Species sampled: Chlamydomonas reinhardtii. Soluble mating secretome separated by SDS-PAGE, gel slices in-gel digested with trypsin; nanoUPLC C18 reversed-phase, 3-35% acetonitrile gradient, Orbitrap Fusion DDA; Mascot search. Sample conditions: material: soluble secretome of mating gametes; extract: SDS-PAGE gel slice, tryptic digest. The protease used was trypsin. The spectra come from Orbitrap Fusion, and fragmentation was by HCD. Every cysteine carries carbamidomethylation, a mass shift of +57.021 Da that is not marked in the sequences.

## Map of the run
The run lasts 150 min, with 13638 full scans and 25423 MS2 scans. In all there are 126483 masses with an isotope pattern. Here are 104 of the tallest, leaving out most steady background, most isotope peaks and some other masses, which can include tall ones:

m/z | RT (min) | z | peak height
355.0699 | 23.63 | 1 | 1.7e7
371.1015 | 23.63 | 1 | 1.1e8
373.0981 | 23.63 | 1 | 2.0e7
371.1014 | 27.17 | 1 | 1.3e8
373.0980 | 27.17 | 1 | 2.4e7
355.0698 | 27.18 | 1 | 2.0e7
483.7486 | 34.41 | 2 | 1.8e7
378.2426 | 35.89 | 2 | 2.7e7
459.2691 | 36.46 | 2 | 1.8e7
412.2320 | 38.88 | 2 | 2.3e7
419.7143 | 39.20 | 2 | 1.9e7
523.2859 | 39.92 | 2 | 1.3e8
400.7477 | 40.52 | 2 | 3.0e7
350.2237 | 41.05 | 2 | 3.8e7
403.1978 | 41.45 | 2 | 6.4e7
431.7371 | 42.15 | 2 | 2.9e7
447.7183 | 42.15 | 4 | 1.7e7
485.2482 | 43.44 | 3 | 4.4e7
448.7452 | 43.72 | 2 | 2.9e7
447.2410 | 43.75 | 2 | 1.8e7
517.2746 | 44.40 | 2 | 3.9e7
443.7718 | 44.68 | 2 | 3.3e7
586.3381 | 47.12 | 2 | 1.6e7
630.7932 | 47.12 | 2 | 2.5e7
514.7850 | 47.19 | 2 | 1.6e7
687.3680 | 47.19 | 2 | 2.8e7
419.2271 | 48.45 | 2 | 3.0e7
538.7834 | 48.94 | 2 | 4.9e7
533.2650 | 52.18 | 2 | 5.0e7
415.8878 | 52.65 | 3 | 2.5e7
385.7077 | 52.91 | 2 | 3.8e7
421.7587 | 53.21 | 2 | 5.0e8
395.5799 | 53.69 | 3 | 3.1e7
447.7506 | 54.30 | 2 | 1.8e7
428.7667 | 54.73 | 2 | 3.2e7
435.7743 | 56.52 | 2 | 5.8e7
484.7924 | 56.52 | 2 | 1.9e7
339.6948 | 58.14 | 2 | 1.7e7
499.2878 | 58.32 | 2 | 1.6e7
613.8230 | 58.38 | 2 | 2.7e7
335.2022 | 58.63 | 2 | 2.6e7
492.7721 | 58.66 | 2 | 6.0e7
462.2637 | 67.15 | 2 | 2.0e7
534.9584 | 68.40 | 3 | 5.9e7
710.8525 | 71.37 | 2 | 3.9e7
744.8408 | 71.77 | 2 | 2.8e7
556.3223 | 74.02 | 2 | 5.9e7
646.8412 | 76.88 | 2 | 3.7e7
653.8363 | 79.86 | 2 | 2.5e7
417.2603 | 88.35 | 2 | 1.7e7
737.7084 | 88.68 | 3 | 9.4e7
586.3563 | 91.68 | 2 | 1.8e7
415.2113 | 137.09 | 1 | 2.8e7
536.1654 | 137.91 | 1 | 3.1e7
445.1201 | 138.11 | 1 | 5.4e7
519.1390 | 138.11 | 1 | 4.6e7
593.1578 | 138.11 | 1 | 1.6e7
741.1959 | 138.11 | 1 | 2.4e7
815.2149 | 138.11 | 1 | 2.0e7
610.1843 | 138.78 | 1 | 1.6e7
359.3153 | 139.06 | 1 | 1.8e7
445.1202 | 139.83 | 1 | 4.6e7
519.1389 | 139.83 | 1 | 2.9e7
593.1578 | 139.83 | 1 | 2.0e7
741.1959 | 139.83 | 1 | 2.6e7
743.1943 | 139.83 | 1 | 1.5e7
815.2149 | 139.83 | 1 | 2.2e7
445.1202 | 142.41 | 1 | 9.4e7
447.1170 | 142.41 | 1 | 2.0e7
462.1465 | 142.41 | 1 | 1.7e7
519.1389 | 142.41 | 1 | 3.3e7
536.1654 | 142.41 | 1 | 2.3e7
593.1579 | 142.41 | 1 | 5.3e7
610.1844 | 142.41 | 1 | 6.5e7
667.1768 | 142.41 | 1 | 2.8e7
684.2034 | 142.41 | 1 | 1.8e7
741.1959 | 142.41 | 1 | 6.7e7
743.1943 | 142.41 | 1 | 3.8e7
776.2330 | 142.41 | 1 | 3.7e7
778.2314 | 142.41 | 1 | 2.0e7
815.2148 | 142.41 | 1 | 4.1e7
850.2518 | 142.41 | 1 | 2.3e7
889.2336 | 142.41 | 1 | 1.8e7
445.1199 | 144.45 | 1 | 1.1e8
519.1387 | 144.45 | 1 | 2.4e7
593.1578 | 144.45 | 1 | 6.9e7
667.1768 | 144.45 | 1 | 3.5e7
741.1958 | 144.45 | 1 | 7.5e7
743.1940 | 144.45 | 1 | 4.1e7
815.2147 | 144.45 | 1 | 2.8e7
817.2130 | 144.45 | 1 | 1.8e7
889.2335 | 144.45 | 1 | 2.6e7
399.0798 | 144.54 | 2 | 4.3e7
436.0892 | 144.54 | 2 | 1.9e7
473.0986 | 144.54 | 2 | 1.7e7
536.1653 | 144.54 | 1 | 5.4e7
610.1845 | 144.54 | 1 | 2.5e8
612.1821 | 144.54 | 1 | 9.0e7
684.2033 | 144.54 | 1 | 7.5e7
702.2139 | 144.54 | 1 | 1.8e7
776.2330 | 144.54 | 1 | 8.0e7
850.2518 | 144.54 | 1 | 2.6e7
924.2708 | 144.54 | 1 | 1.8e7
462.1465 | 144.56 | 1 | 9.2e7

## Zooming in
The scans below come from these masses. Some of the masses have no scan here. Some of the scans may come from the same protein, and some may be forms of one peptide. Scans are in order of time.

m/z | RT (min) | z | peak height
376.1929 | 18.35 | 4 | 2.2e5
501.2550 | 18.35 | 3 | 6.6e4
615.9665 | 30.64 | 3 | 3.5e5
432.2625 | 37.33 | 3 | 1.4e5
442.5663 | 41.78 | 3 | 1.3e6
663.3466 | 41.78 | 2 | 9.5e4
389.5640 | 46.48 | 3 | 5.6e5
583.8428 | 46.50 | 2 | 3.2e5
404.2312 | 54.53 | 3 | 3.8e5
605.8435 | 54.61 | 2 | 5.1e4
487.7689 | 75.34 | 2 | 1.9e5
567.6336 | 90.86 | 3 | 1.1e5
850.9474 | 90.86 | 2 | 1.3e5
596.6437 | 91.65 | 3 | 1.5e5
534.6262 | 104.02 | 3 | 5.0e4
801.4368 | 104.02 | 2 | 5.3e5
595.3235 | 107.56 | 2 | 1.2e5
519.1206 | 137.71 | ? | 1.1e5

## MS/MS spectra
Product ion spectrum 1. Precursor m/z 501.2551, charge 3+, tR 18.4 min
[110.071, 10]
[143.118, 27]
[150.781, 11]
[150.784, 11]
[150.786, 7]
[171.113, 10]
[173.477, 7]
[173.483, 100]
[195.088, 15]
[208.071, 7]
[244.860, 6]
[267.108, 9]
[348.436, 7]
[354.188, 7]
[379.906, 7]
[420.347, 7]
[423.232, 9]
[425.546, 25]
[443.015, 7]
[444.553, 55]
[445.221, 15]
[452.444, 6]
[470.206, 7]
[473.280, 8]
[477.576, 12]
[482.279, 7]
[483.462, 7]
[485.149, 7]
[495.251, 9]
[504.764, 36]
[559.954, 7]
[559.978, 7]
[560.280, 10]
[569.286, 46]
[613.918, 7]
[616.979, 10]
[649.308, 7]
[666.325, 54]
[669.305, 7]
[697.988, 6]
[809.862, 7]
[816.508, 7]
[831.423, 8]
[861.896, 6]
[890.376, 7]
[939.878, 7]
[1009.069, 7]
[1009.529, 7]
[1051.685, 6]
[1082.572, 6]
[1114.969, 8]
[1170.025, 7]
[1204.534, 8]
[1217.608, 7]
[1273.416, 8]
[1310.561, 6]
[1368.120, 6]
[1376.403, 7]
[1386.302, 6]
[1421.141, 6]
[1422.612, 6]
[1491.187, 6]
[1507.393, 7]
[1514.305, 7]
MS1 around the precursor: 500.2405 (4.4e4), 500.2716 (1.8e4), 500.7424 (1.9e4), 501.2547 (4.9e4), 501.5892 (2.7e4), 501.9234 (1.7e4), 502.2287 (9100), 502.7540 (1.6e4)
Best hit: AVGHEYGTTTGRPR
Est. probability: 90%
Next best: none in contention
Assignments: 423.23 y8++, 504.76 y9++, 569.29 y10++, 425.55 y11+++, 666.33 y12++, 444.55 y12+++, 477.58 y13+++, 171.11 b2, 560.28 y10-H2O++, 143.12 a2, 495.25 prec-H2O+++, 110.07 H immonium

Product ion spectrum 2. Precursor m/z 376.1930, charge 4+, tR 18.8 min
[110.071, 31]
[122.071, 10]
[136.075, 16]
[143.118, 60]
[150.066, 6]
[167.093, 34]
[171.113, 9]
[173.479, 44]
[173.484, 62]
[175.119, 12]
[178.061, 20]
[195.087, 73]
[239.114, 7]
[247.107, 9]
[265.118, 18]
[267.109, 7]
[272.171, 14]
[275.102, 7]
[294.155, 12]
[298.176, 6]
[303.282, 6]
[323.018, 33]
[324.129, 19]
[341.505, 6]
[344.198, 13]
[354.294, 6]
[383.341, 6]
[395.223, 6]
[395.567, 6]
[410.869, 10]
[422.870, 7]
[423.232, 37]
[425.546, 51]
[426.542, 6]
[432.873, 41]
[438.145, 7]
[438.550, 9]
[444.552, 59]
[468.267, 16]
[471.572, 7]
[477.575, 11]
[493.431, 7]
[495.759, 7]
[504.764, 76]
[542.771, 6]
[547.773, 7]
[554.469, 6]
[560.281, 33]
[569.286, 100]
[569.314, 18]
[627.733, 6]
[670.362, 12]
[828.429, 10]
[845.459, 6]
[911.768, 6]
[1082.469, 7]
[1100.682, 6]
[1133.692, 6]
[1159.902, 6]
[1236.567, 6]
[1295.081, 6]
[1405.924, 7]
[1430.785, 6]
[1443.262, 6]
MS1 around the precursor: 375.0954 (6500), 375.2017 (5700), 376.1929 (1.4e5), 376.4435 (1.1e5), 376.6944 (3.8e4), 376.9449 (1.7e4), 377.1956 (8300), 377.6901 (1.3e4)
The same neutral mass as scan 1, at another charge and at about the same time. Shared peaks include scan 1's b2, y8++, y9++, y10++, y11+++, y12+++ and y13+++.
Best hit: AVGHEYGTTTGRPR
Est. probability: 99%
Next best: none in contention
Assignments: 175.12 y1, 272.17 y2, 344.20 y6++, 845.46 y8, 423.23 y8++, 504.76 y9++, 569.29 y10++, 425.55 y11+++, 444.55 y12+++, 477.58 y13+++, 171.11 b2, 410.87 b12+++, 468.27 y4-NH3, 569.31 y5-NH3, 670.36 y6-NH3, 828.43 y8-NH3, 495.76 y9-H2O++, 560.28 y10-H2O++, 143.12 a2, 167.09 int GH-CO, 195.09 int GH, 239.11 int HE-CO, 267.11 int HE, 294.16 int VGH, 324.13 int GHE, 110.07 H immonium, 136.08 Y immonium

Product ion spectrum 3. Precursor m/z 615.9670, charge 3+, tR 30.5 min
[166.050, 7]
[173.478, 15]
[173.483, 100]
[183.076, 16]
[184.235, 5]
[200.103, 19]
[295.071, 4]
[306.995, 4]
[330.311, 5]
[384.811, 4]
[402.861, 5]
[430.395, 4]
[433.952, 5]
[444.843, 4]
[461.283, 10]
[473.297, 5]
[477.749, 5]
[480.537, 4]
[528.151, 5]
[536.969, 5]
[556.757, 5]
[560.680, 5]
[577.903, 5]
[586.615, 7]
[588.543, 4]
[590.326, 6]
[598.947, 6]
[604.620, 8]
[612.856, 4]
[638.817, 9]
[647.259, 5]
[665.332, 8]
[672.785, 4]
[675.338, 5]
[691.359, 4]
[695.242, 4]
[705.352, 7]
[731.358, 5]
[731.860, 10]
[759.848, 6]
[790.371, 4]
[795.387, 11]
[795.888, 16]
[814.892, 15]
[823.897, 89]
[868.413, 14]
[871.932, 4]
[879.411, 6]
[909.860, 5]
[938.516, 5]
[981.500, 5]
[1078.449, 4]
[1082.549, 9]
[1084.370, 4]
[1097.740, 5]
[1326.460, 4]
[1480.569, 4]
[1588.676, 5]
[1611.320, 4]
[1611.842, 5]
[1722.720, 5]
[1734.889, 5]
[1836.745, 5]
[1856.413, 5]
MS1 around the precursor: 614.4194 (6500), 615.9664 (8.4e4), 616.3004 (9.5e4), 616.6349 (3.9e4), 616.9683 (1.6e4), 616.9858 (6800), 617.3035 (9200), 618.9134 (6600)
Best hit: AQGGANAGHTIYDETGRK
Est. probability: 99%
Next best: none in contention
Assignments: 461.28 y4, 590.33 y5, 705.35 y6, 868.41 y7, 981.50 y8, 1082.55 y9, 638.82 y11++, 731.36 y13++, 795.39 y15++, 823.90 y16++, 200.10 b2, 665.33 y12-H2O++, 814.89 y16-H2O++, 879.41 y17-NH3++, 183.08 b2-NH3, 795.89 y15++ isotope

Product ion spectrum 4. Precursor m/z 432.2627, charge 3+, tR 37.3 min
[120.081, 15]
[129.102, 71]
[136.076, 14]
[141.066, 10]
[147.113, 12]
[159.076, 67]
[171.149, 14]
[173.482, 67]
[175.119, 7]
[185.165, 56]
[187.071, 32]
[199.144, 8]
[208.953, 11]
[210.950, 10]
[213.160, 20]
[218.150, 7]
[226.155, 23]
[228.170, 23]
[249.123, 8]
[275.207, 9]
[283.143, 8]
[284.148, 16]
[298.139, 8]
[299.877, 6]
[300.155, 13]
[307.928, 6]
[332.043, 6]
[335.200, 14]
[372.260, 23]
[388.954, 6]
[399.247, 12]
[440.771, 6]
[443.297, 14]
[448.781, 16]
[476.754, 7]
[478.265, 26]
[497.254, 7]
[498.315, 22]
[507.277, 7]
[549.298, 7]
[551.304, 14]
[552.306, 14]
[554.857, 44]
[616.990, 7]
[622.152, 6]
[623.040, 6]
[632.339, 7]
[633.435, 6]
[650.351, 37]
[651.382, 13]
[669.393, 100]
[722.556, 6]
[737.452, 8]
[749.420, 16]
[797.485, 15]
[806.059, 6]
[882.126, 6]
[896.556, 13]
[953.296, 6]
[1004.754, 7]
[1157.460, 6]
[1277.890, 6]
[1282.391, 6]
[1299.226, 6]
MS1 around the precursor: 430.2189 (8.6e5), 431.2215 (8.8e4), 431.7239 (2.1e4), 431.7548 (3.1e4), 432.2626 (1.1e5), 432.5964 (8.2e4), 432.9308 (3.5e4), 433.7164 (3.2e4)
Best hit: DALVVKPEAPKK
Est. probability: 99%
Next best: none in contention
Assignments: 147.11 y1, 275.21 y2, 372.26 y3, 443.30 y4, 669.39 y6, 335.20 y6++, 797.49 y7, 399.25 y7++, 896.56 y8, 448.78 y8++, 498.32 y9++, 554.86 y10++, 187.07 b2, 300.16 b3, 129.10 y1-H2O, 651.38 y6-H2O, 159.08 a2, 298.14 int PEA

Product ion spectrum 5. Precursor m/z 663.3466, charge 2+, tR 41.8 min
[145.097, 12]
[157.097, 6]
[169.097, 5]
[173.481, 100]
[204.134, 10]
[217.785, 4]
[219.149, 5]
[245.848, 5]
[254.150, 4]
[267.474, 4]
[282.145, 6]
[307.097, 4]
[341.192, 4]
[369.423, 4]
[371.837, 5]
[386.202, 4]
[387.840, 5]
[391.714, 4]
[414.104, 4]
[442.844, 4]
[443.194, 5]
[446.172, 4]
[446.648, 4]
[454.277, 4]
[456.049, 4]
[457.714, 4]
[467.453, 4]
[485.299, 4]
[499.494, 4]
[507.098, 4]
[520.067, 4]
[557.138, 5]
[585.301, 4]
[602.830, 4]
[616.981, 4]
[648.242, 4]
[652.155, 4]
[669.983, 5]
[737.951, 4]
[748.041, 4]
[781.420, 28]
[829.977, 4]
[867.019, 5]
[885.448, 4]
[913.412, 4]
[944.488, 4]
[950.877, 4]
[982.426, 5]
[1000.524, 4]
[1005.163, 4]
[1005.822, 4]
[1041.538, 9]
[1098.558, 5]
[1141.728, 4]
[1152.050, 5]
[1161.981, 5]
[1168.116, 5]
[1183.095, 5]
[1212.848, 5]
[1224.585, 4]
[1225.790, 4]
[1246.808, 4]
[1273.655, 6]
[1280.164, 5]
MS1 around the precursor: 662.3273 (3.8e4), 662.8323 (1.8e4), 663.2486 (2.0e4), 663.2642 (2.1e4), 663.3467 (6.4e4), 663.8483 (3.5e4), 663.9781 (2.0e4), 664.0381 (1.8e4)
Best hit: VGAGPYPTEIHGK
Est. probability: 99%
Next best: none in contention
Assignments: 204.13 y2, 341.19 y3, 454.28 y4, 781.42 y7, 944.49 y8, 1041.54 y9, 1098.56 y10, 585.30 y11++, 157.10 b2

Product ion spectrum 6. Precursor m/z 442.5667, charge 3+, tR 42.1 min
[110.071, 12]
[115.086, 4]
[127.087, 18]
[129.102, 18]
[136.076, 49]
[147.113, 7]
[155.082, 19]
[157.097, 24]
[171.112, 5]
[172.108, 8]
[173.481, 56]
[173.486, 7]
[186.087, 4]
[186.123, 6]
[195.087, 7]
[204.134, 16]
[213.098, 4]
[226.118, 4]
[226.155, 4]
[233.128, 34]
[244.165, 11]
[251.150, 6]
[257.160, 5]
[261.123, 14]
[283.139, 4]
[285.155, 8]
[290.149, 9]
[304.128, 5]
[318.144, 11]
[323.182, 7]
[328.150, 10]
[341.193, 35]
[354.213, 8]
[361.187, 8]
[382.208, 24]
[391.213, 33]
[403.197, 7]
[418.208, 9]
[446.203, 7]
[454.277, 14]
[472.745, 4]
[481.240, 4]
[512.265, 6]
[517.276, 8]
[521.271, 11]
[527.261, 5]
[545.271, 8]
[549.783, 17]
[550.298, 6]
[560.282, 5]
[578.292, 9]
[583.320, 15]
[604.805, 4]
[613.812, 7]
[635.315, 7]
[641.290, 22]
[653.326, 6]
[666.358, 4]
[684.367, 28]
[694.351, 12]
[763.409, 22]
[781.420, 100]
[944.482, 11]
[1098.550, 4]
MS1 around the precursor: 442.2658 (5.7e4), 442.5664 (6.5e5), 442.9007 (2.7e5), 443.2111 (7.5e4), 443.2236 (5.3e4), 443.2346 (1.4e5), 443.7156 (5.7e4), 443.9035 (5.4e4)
Same neutral mass as scan 5, at another charge and at about the same time. Shared peaks include that scan's b2, y2, y3, y4, y7, y8 and y10.
Best hit: VGAGPYPTEIHGK
Est. probability: 99%
Next best: none in contention
Assignments: 147.11 y1, 204.13 y2, 341.19 y3, 454.28 y4, 583.32 y5, 684.37 y6, 781.42 y7, 391.21 y7++, 944.48 y8, 472.75 y8++, 521.27 y9++, 1098.55 y10, 549.78 y10++, 613.81 y12++, 157.10 b2, 285.16 b4, 382.21 b5, 545.27 b6, 186.12 y2-H2O, 323.18 y3-H2O, 666.36 y6-H2O, 763.41 y7-H2O, 512.27 y9-H2O++, 604.81 y12-H2O++, 527.26 b6-H2O, 129.10 a2, 257.16 a4, 354.21 a5, 517.28 a6, 127.09 int GP-CO, 155.08 int GP, 186.09 int GAG, 195.09 int HG, 226.12 int AGP, 233.13 int PY-CO, 251.15 int IH, 261.12 int PY, 283.14 int GAGP, 318.14 int GPY, 328.15 int PTE, 481.24 int TEIH, 578.29 int PTEIH, 635.32 int PTEIHG, 110.07 H immonium, 136.08 Y immonium

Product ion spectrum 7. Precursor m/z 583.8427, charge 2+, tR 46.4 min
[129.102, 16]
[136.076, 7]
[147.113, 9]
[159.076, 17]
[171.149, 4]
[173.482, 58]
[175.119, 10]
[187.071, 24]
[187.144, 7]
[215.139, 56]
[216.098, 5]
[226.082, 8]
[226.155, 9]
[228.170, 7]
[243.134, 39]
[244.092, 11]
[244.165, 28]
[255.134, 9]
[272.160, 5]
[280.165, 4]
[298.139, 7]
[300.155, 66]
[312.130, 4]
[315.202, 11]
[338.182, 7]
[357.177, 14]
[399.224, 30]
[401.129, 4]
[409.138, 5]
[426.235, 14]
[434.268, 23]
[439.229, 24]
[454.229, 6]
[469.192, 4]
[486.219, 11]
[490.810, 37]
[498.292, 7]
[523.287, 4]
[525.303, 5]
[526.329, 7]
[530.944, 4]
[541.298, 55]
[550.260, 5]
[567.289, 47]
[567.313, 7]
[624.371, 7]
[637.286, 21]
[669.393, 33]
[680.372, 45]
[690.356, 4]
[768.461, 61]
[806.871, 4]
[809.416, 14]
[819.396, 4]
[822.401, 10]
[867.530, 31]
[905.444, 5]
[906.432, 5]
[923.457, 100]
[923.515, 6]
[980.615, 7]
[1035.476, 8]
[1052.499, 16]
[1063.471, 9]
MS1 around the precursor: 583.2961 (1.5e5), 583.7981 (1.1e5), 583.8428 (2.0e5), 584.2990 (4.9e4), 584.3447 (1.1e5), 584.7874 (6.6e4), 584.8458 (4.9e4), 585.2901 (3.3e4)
Against scan 4, this peptide measures about 128.10 Da lighter. The peaks in common include scan 4's b2, b3 and y1. Moved by the same mass: scan 4's y3 to 244.17 (y2 here), y4 to 315.20 (y3 here), y6 to 541.30 (y5 here), y7 to 669.39 (y6 here), y8 to 768.46 (y7 here).
Best hit: DALVVKPEAPK
Est. probability: 99%
Next best: none in contention
Assignments: 147.11 y1, 244.17 y2, 315.20 y3, 541.30 y5, 669.39 y6, 768.46 y7, 867.53 y8, 434.27 y8++, 980.62 y9, 490.81 y9++, 526.33 y10++, 187.07 b2, 300.16 b3, 399.22 b4, 498.29 b5, 923.52 b9, 129.10 y1-H2O, 226.16 y2-H2O, 426.24 y4-H2O, 523.29 y5-H2O, 159.08 a2, 272.16 a3, 228.17 int VK, 298.14 int PEA

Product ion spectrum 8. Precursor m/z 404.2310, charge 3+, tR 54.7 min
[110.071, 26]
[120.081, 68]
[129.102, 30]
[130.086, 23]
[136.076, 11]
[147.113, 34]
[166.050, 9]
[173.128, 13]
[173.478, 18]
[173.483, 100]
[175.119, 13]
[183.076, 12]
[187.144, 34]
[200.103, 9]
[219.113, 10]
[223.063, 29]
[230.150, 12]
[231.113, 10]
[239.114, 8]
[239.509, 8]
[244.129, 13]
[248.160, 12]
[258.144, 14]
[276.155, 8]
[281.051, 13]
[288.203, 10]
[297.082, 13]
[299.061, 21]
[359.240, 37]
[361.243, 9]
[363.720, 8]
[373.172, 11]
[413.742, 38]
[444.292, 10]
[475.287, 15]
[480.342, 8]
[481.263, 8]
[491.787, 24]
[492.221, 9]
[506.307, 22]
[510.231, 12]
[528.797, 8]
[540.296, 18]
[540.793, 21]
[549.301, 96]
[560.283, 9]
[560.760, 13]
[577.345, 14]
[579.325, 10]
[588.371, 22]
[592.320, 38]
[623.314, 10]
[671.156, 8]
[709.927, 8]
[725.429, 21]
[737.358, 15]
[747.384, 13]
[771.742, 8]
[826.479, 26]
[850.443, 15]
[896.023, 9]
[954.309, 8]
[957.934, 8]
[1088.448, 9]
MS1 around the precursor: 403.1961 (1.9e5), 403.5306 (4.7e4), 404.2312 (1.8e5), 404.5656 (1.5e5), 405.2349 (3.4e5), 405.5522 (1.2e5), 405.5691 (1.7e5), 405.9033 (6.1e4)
Best hit: IN[Deamidated]GVTHINLTK
Est. probability: 99%
Next best: none in contention
Assignments: 147.11 y1, 248.16 y2, 361.24 y3, 475.29 y4, 588.37 y5, 725.43 y6, 826.48 y7, 413.74 y7++, 491.79 y9++, 549.30 y10++, 623.31 b6, 850.44 b8, 129.10 y1-H2O, 130.09 y1-NH3, 230.15 y2-H2O, 540.30 y10-H2O++, 540.79 y10-NH3++, 258.14 a3, 373.17 int N[Deamidated]GVT, 110.07 H immonium

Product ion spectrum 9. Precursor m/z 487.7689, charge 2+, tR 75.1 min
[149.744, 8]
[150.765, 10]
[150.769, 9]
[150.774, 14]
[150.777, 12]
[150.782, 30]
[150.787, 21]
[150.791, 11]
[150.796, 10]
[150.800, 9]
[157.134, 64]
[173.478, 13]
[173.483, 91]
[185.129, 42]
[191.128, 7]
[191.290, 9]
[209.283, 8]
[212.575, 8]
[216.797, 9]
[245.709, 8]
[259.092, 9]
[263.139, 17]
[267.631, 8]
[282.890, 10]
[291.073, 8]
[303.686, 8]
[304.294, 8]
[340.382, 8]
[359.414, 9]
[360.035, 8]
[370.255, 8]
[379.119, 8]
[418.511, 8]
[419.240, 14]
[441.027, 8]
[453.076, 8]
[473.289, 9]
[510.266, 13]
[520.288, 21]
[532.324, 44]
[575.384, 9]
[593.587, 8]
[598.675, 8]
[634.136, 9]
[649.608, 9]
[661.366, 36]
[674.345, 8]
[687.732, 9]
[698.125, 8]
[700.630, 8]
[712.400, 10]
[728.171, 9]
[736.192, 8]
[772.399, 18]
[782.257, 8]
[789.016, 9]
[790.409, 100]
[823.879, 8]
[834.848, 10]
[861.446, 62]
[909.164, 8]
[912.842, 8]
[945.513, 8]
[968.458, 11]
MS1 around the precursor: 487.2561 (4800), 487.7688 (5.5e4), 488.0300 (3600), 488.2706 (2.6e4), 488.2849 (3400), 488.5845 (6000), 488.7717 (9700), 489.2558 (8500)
Best hit: LAEEIRPF
Est. probability: 99%
Next best: none in contention
Assignments: 263.14 y2, 419.24 y3, 532.32 y4, 661.37 y5, 790.41 y6, 861.45 y7, 185.13 b2, 712.40 b6, 772.40 y6-H2O, 157.13 a2, 259.09 int EE

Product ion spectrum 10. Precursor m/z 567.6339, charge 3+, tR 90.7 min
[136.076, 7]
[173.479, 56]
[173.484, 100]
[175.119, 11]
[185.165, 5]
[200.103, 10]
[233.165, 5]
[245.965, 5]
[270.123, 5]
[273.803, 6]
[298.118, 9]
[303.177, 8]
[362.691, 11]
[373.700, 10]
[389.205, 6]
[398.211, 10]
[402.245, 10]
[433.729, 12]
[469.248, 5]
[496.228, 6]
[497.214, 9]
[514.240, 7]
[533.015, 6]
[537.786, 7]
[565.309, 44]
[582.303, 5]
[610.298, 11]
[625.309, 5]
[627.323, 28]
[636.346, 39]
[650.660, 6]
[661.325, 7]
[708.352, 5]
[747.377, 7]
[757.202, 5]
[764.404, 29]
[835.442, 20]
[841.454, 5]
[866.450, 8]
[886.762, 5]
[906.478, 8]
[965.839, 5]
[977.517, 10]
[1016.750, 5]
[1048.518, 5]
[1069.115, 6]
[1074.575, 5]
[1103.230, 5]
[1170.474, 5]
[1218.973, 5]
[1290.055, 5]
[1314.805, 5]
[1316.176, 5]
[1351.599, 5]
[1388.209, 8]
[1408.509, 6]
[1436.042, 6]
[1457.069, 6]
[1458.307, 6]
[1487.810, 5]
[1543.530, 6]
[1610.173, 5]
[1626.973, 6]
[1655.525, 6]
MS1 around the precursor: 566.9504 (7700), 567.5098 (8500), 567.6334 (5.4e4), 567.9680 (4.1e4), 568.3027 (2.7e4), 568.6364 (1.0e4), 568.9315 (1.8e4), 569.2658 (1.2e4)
Best hit: QWAQLPAAAQAYVQR
Est. probability: 99%
Next best: none in contention
Assignments: 175.12 y1, 303.18 y2, 402.25 y3, 565.31 y4, 636.35 y5, 764.40 y6, 835.44 y7, 906.48 y8, 977.52 y9, 1074.58 y10, 537.79 y10++, 514.24 b4, 627.32 b5, 866.45 b8, 747.38 y6-NH3, 298.12 b2-NH3, 496.23 b4-H2O, 497.21 b4-NH3, 610.30 b5-NH3, 1048.52 b10-NH3, 200.10 int AQ, 136.08 Y immonium

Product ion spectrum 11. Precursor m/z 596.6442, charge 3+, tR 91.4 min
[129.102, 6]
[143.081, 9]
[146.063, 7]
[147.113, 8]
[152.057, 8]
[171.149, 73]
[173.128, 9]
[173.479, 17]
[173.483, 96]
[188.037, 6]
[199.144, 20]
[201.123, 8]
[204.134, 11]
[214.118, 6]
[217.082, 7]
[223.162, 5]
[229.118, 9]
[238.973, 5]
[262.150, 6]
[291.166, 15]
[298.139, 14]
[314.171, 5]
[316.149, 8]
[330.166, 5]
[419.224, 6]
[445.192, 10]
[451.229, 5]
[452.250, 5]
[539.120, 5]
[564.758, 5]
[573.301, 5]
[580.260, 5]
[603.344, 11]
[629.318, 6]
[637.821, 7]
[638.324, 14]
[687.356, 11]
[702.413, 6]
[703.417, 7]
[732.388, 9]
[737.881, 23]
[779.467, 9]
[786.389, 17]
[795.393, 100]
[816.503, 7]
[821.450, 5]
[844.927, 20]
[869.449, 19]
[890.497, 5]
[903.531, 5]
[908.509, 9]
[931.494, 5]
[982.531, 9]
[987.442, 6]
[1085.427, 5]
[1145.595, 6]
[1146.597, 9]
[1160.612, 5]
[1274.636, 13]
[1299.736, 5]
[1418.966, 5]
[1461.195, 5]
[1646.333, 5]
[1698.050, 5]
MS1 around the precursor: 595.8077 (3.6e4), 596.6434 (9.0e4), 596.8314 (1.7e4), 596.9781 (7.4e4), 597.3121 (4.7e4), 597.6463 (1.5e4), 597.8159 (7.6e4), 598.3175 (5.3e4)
Best hit: VVDTVEYLHEALQSGK
Est. probability: 99%
Next best: none in contention
Assignments: 147.11 y1, 204.13 y2, 291.17 y3, 419.22 y4, 603.34 y6, 732.39 y7, 869.45 y8, 982.53 y9, 1145.60 y10, 573.30 y10++, 1274.64 y11, 637.82 y11++, 687.36 y12++, 737.88 y13++, 795.39 y14++, 844.93 y15++, 199.14 b2, 314.17 b3, 129.10 y1-H2O, 786.39 y14-H2O++, 171.15 a2, 173.13 int TV-CO, 201.12 int TV, 217.08 int DT, 229.12 int VE, 298.14 int VDT-H2O, 316.15 int VDT, 330.17 int TVE, 445.19 int DTVE, 451.23 int LHEA

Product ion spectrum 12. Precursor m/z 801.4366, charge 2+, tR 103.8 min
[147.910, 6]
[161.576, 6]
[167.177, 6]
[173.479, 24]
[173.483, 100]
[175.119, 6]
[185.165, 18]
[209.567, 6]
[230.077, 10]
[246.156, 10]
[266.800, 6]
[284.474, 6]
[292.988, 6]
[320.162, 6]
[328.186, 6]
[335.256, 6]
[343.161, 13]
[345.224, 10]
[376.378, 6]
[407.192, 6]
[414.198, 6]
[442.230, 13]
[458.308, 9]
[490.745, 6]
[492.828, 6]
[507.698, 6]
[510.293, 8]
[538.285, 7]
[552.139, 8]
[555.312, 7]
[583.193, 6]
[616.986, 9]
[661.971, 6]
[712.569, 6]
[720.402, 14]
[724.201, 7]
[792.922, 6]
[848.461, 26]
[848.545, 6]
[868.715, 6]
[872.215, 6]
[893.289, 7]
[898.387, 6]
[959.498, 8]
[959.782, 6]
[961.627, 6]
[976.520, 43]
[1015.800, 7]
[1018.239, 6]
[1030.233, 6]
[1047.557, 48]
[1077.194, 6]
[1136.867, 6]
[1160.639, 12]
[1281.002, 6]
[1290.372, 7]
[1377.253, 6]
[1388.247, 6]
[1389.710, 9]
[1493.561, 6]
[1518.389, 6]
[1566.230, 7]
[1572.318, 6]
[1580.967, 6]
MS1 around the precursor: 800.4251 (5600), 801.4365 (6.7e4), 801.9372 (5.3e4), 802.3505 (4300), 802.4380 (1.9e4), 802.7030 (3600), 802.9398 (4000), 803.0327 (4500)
Best hit: LVDNLAQQFDIVAR
Est. probability: 99%
Next best: none in contention
Assignments: 175.12 y1, 246.16 y2, 345.22 y3, 458.31 y4, 720.40 y6, 848.46 y7, 976.52 y8, 1047.56 y9, 1160.64 y10, 1389.71 y12, 328.19 b3, 442.23 b4, 555.31 b5, 959.50 y8-NH3, 538.29 b5-NH3, 185.17 a2, 792.92 prec-NH3++, 343.16 int DNL, 414.20 int DNLA

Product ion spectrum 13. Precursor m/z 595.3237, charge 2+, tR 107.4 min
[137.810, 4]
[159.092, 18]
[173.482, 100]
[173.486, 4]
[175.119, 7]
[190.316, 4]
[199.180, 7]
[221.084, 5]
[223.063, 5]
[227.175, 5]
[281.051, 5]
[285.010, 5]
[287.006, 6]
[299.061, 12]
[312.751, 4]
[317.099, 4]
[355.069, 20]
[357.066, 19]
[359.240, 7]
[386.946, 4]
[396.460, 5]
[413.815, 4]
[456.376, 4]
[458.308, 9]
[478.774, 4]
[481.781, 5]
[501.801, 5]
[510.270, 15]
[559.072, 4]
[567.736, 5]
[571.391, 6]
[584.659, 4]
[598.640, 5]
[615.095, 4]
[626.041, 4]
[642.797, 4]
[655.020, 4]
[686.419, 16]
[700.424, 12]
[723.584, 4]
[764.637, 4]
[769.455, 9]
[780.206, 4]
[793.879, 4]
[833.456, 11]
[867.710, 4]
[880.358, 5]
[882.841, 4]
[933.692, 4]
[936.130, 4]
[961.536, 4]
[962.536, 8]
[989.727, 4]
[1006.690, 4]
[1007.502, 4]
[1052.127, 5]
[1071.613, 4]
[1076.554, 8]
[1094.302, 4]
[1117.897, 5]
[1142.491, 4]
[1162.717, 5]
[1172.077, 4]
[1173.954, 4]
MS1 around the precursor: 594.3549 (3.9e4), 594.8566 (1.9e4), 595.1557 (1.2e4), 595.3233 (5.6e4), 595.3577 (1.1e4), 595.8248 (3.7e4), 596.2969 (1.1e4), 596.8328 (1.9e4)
Best hit: IGWM[Oxidation]DIVALR
Est. probability: 99%
Next best: none in contention
Assignments: 175.12 y1, 359.24 y3, 458.31 y4, 571.39 y5, 686.42 y6, 833.46 y7, 510.27 y8++, 1076.55 y9, 769.46 y7-CH4SO, 159.09 W immonium

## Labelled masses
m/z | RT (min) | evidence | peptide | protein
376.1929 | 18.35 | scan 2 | AVGHEYGTTTGRPR | PURA
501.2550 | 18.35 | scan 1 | AVGHEYGTTTGRPR | PURA
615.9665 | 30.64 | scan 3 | AQGGANAGHTIYDETGRK | PURA
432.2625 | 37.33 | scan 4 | DALVVKPEAPKK | PURA
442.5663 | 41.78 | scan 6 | VGAGPYPTEIHGK | PURA
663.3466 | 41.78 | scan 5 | VGAGPYPTEIHGK | PURA
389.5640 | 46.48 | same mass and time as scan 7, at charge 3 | DALVVKPEAPK | PURA
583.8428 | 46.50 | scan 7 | DALVVKPEAPK | PURA
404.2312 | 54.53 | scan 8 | IN[Deamidated]GVTHINLTK | PURA
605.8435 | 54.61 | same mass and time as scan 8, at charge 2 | IN[Deamidated]GVTHINLTK | PURA
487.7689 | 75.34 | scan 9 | LAEEIRPF | PURA
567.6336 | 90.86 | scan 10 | QWAQLPAAAQAYVQR | PURA
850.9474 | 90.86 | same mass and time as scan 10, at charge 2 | QWAQLPAAAQAYVQR | PURA
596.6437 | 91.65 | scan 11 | VVDTVEYLHEALQSGK | PURA
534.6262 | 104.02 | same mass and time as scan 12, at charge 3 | LVDNLAQQFDIVAR | PURA
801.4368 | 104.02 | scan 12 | LVDNLAQQFDIVAR | PURA
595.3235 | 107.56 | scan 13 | IGWM[Oxidation]DIVALR | PURA
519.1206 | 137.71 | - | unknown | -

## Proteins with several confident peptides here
- Scans 1, 2, 3, 4, 5, 6, 7, 8, 9, 10, 11, 12 and 13: 11 peptides of Adenylosuccinate synthetase, chloroplastic (PURA, A8IW34). These scans cover residues 51-82, 225-248, 305-317, 324-337, 339-348, 353-363, 419-433 and 452-463 of its 463 residues.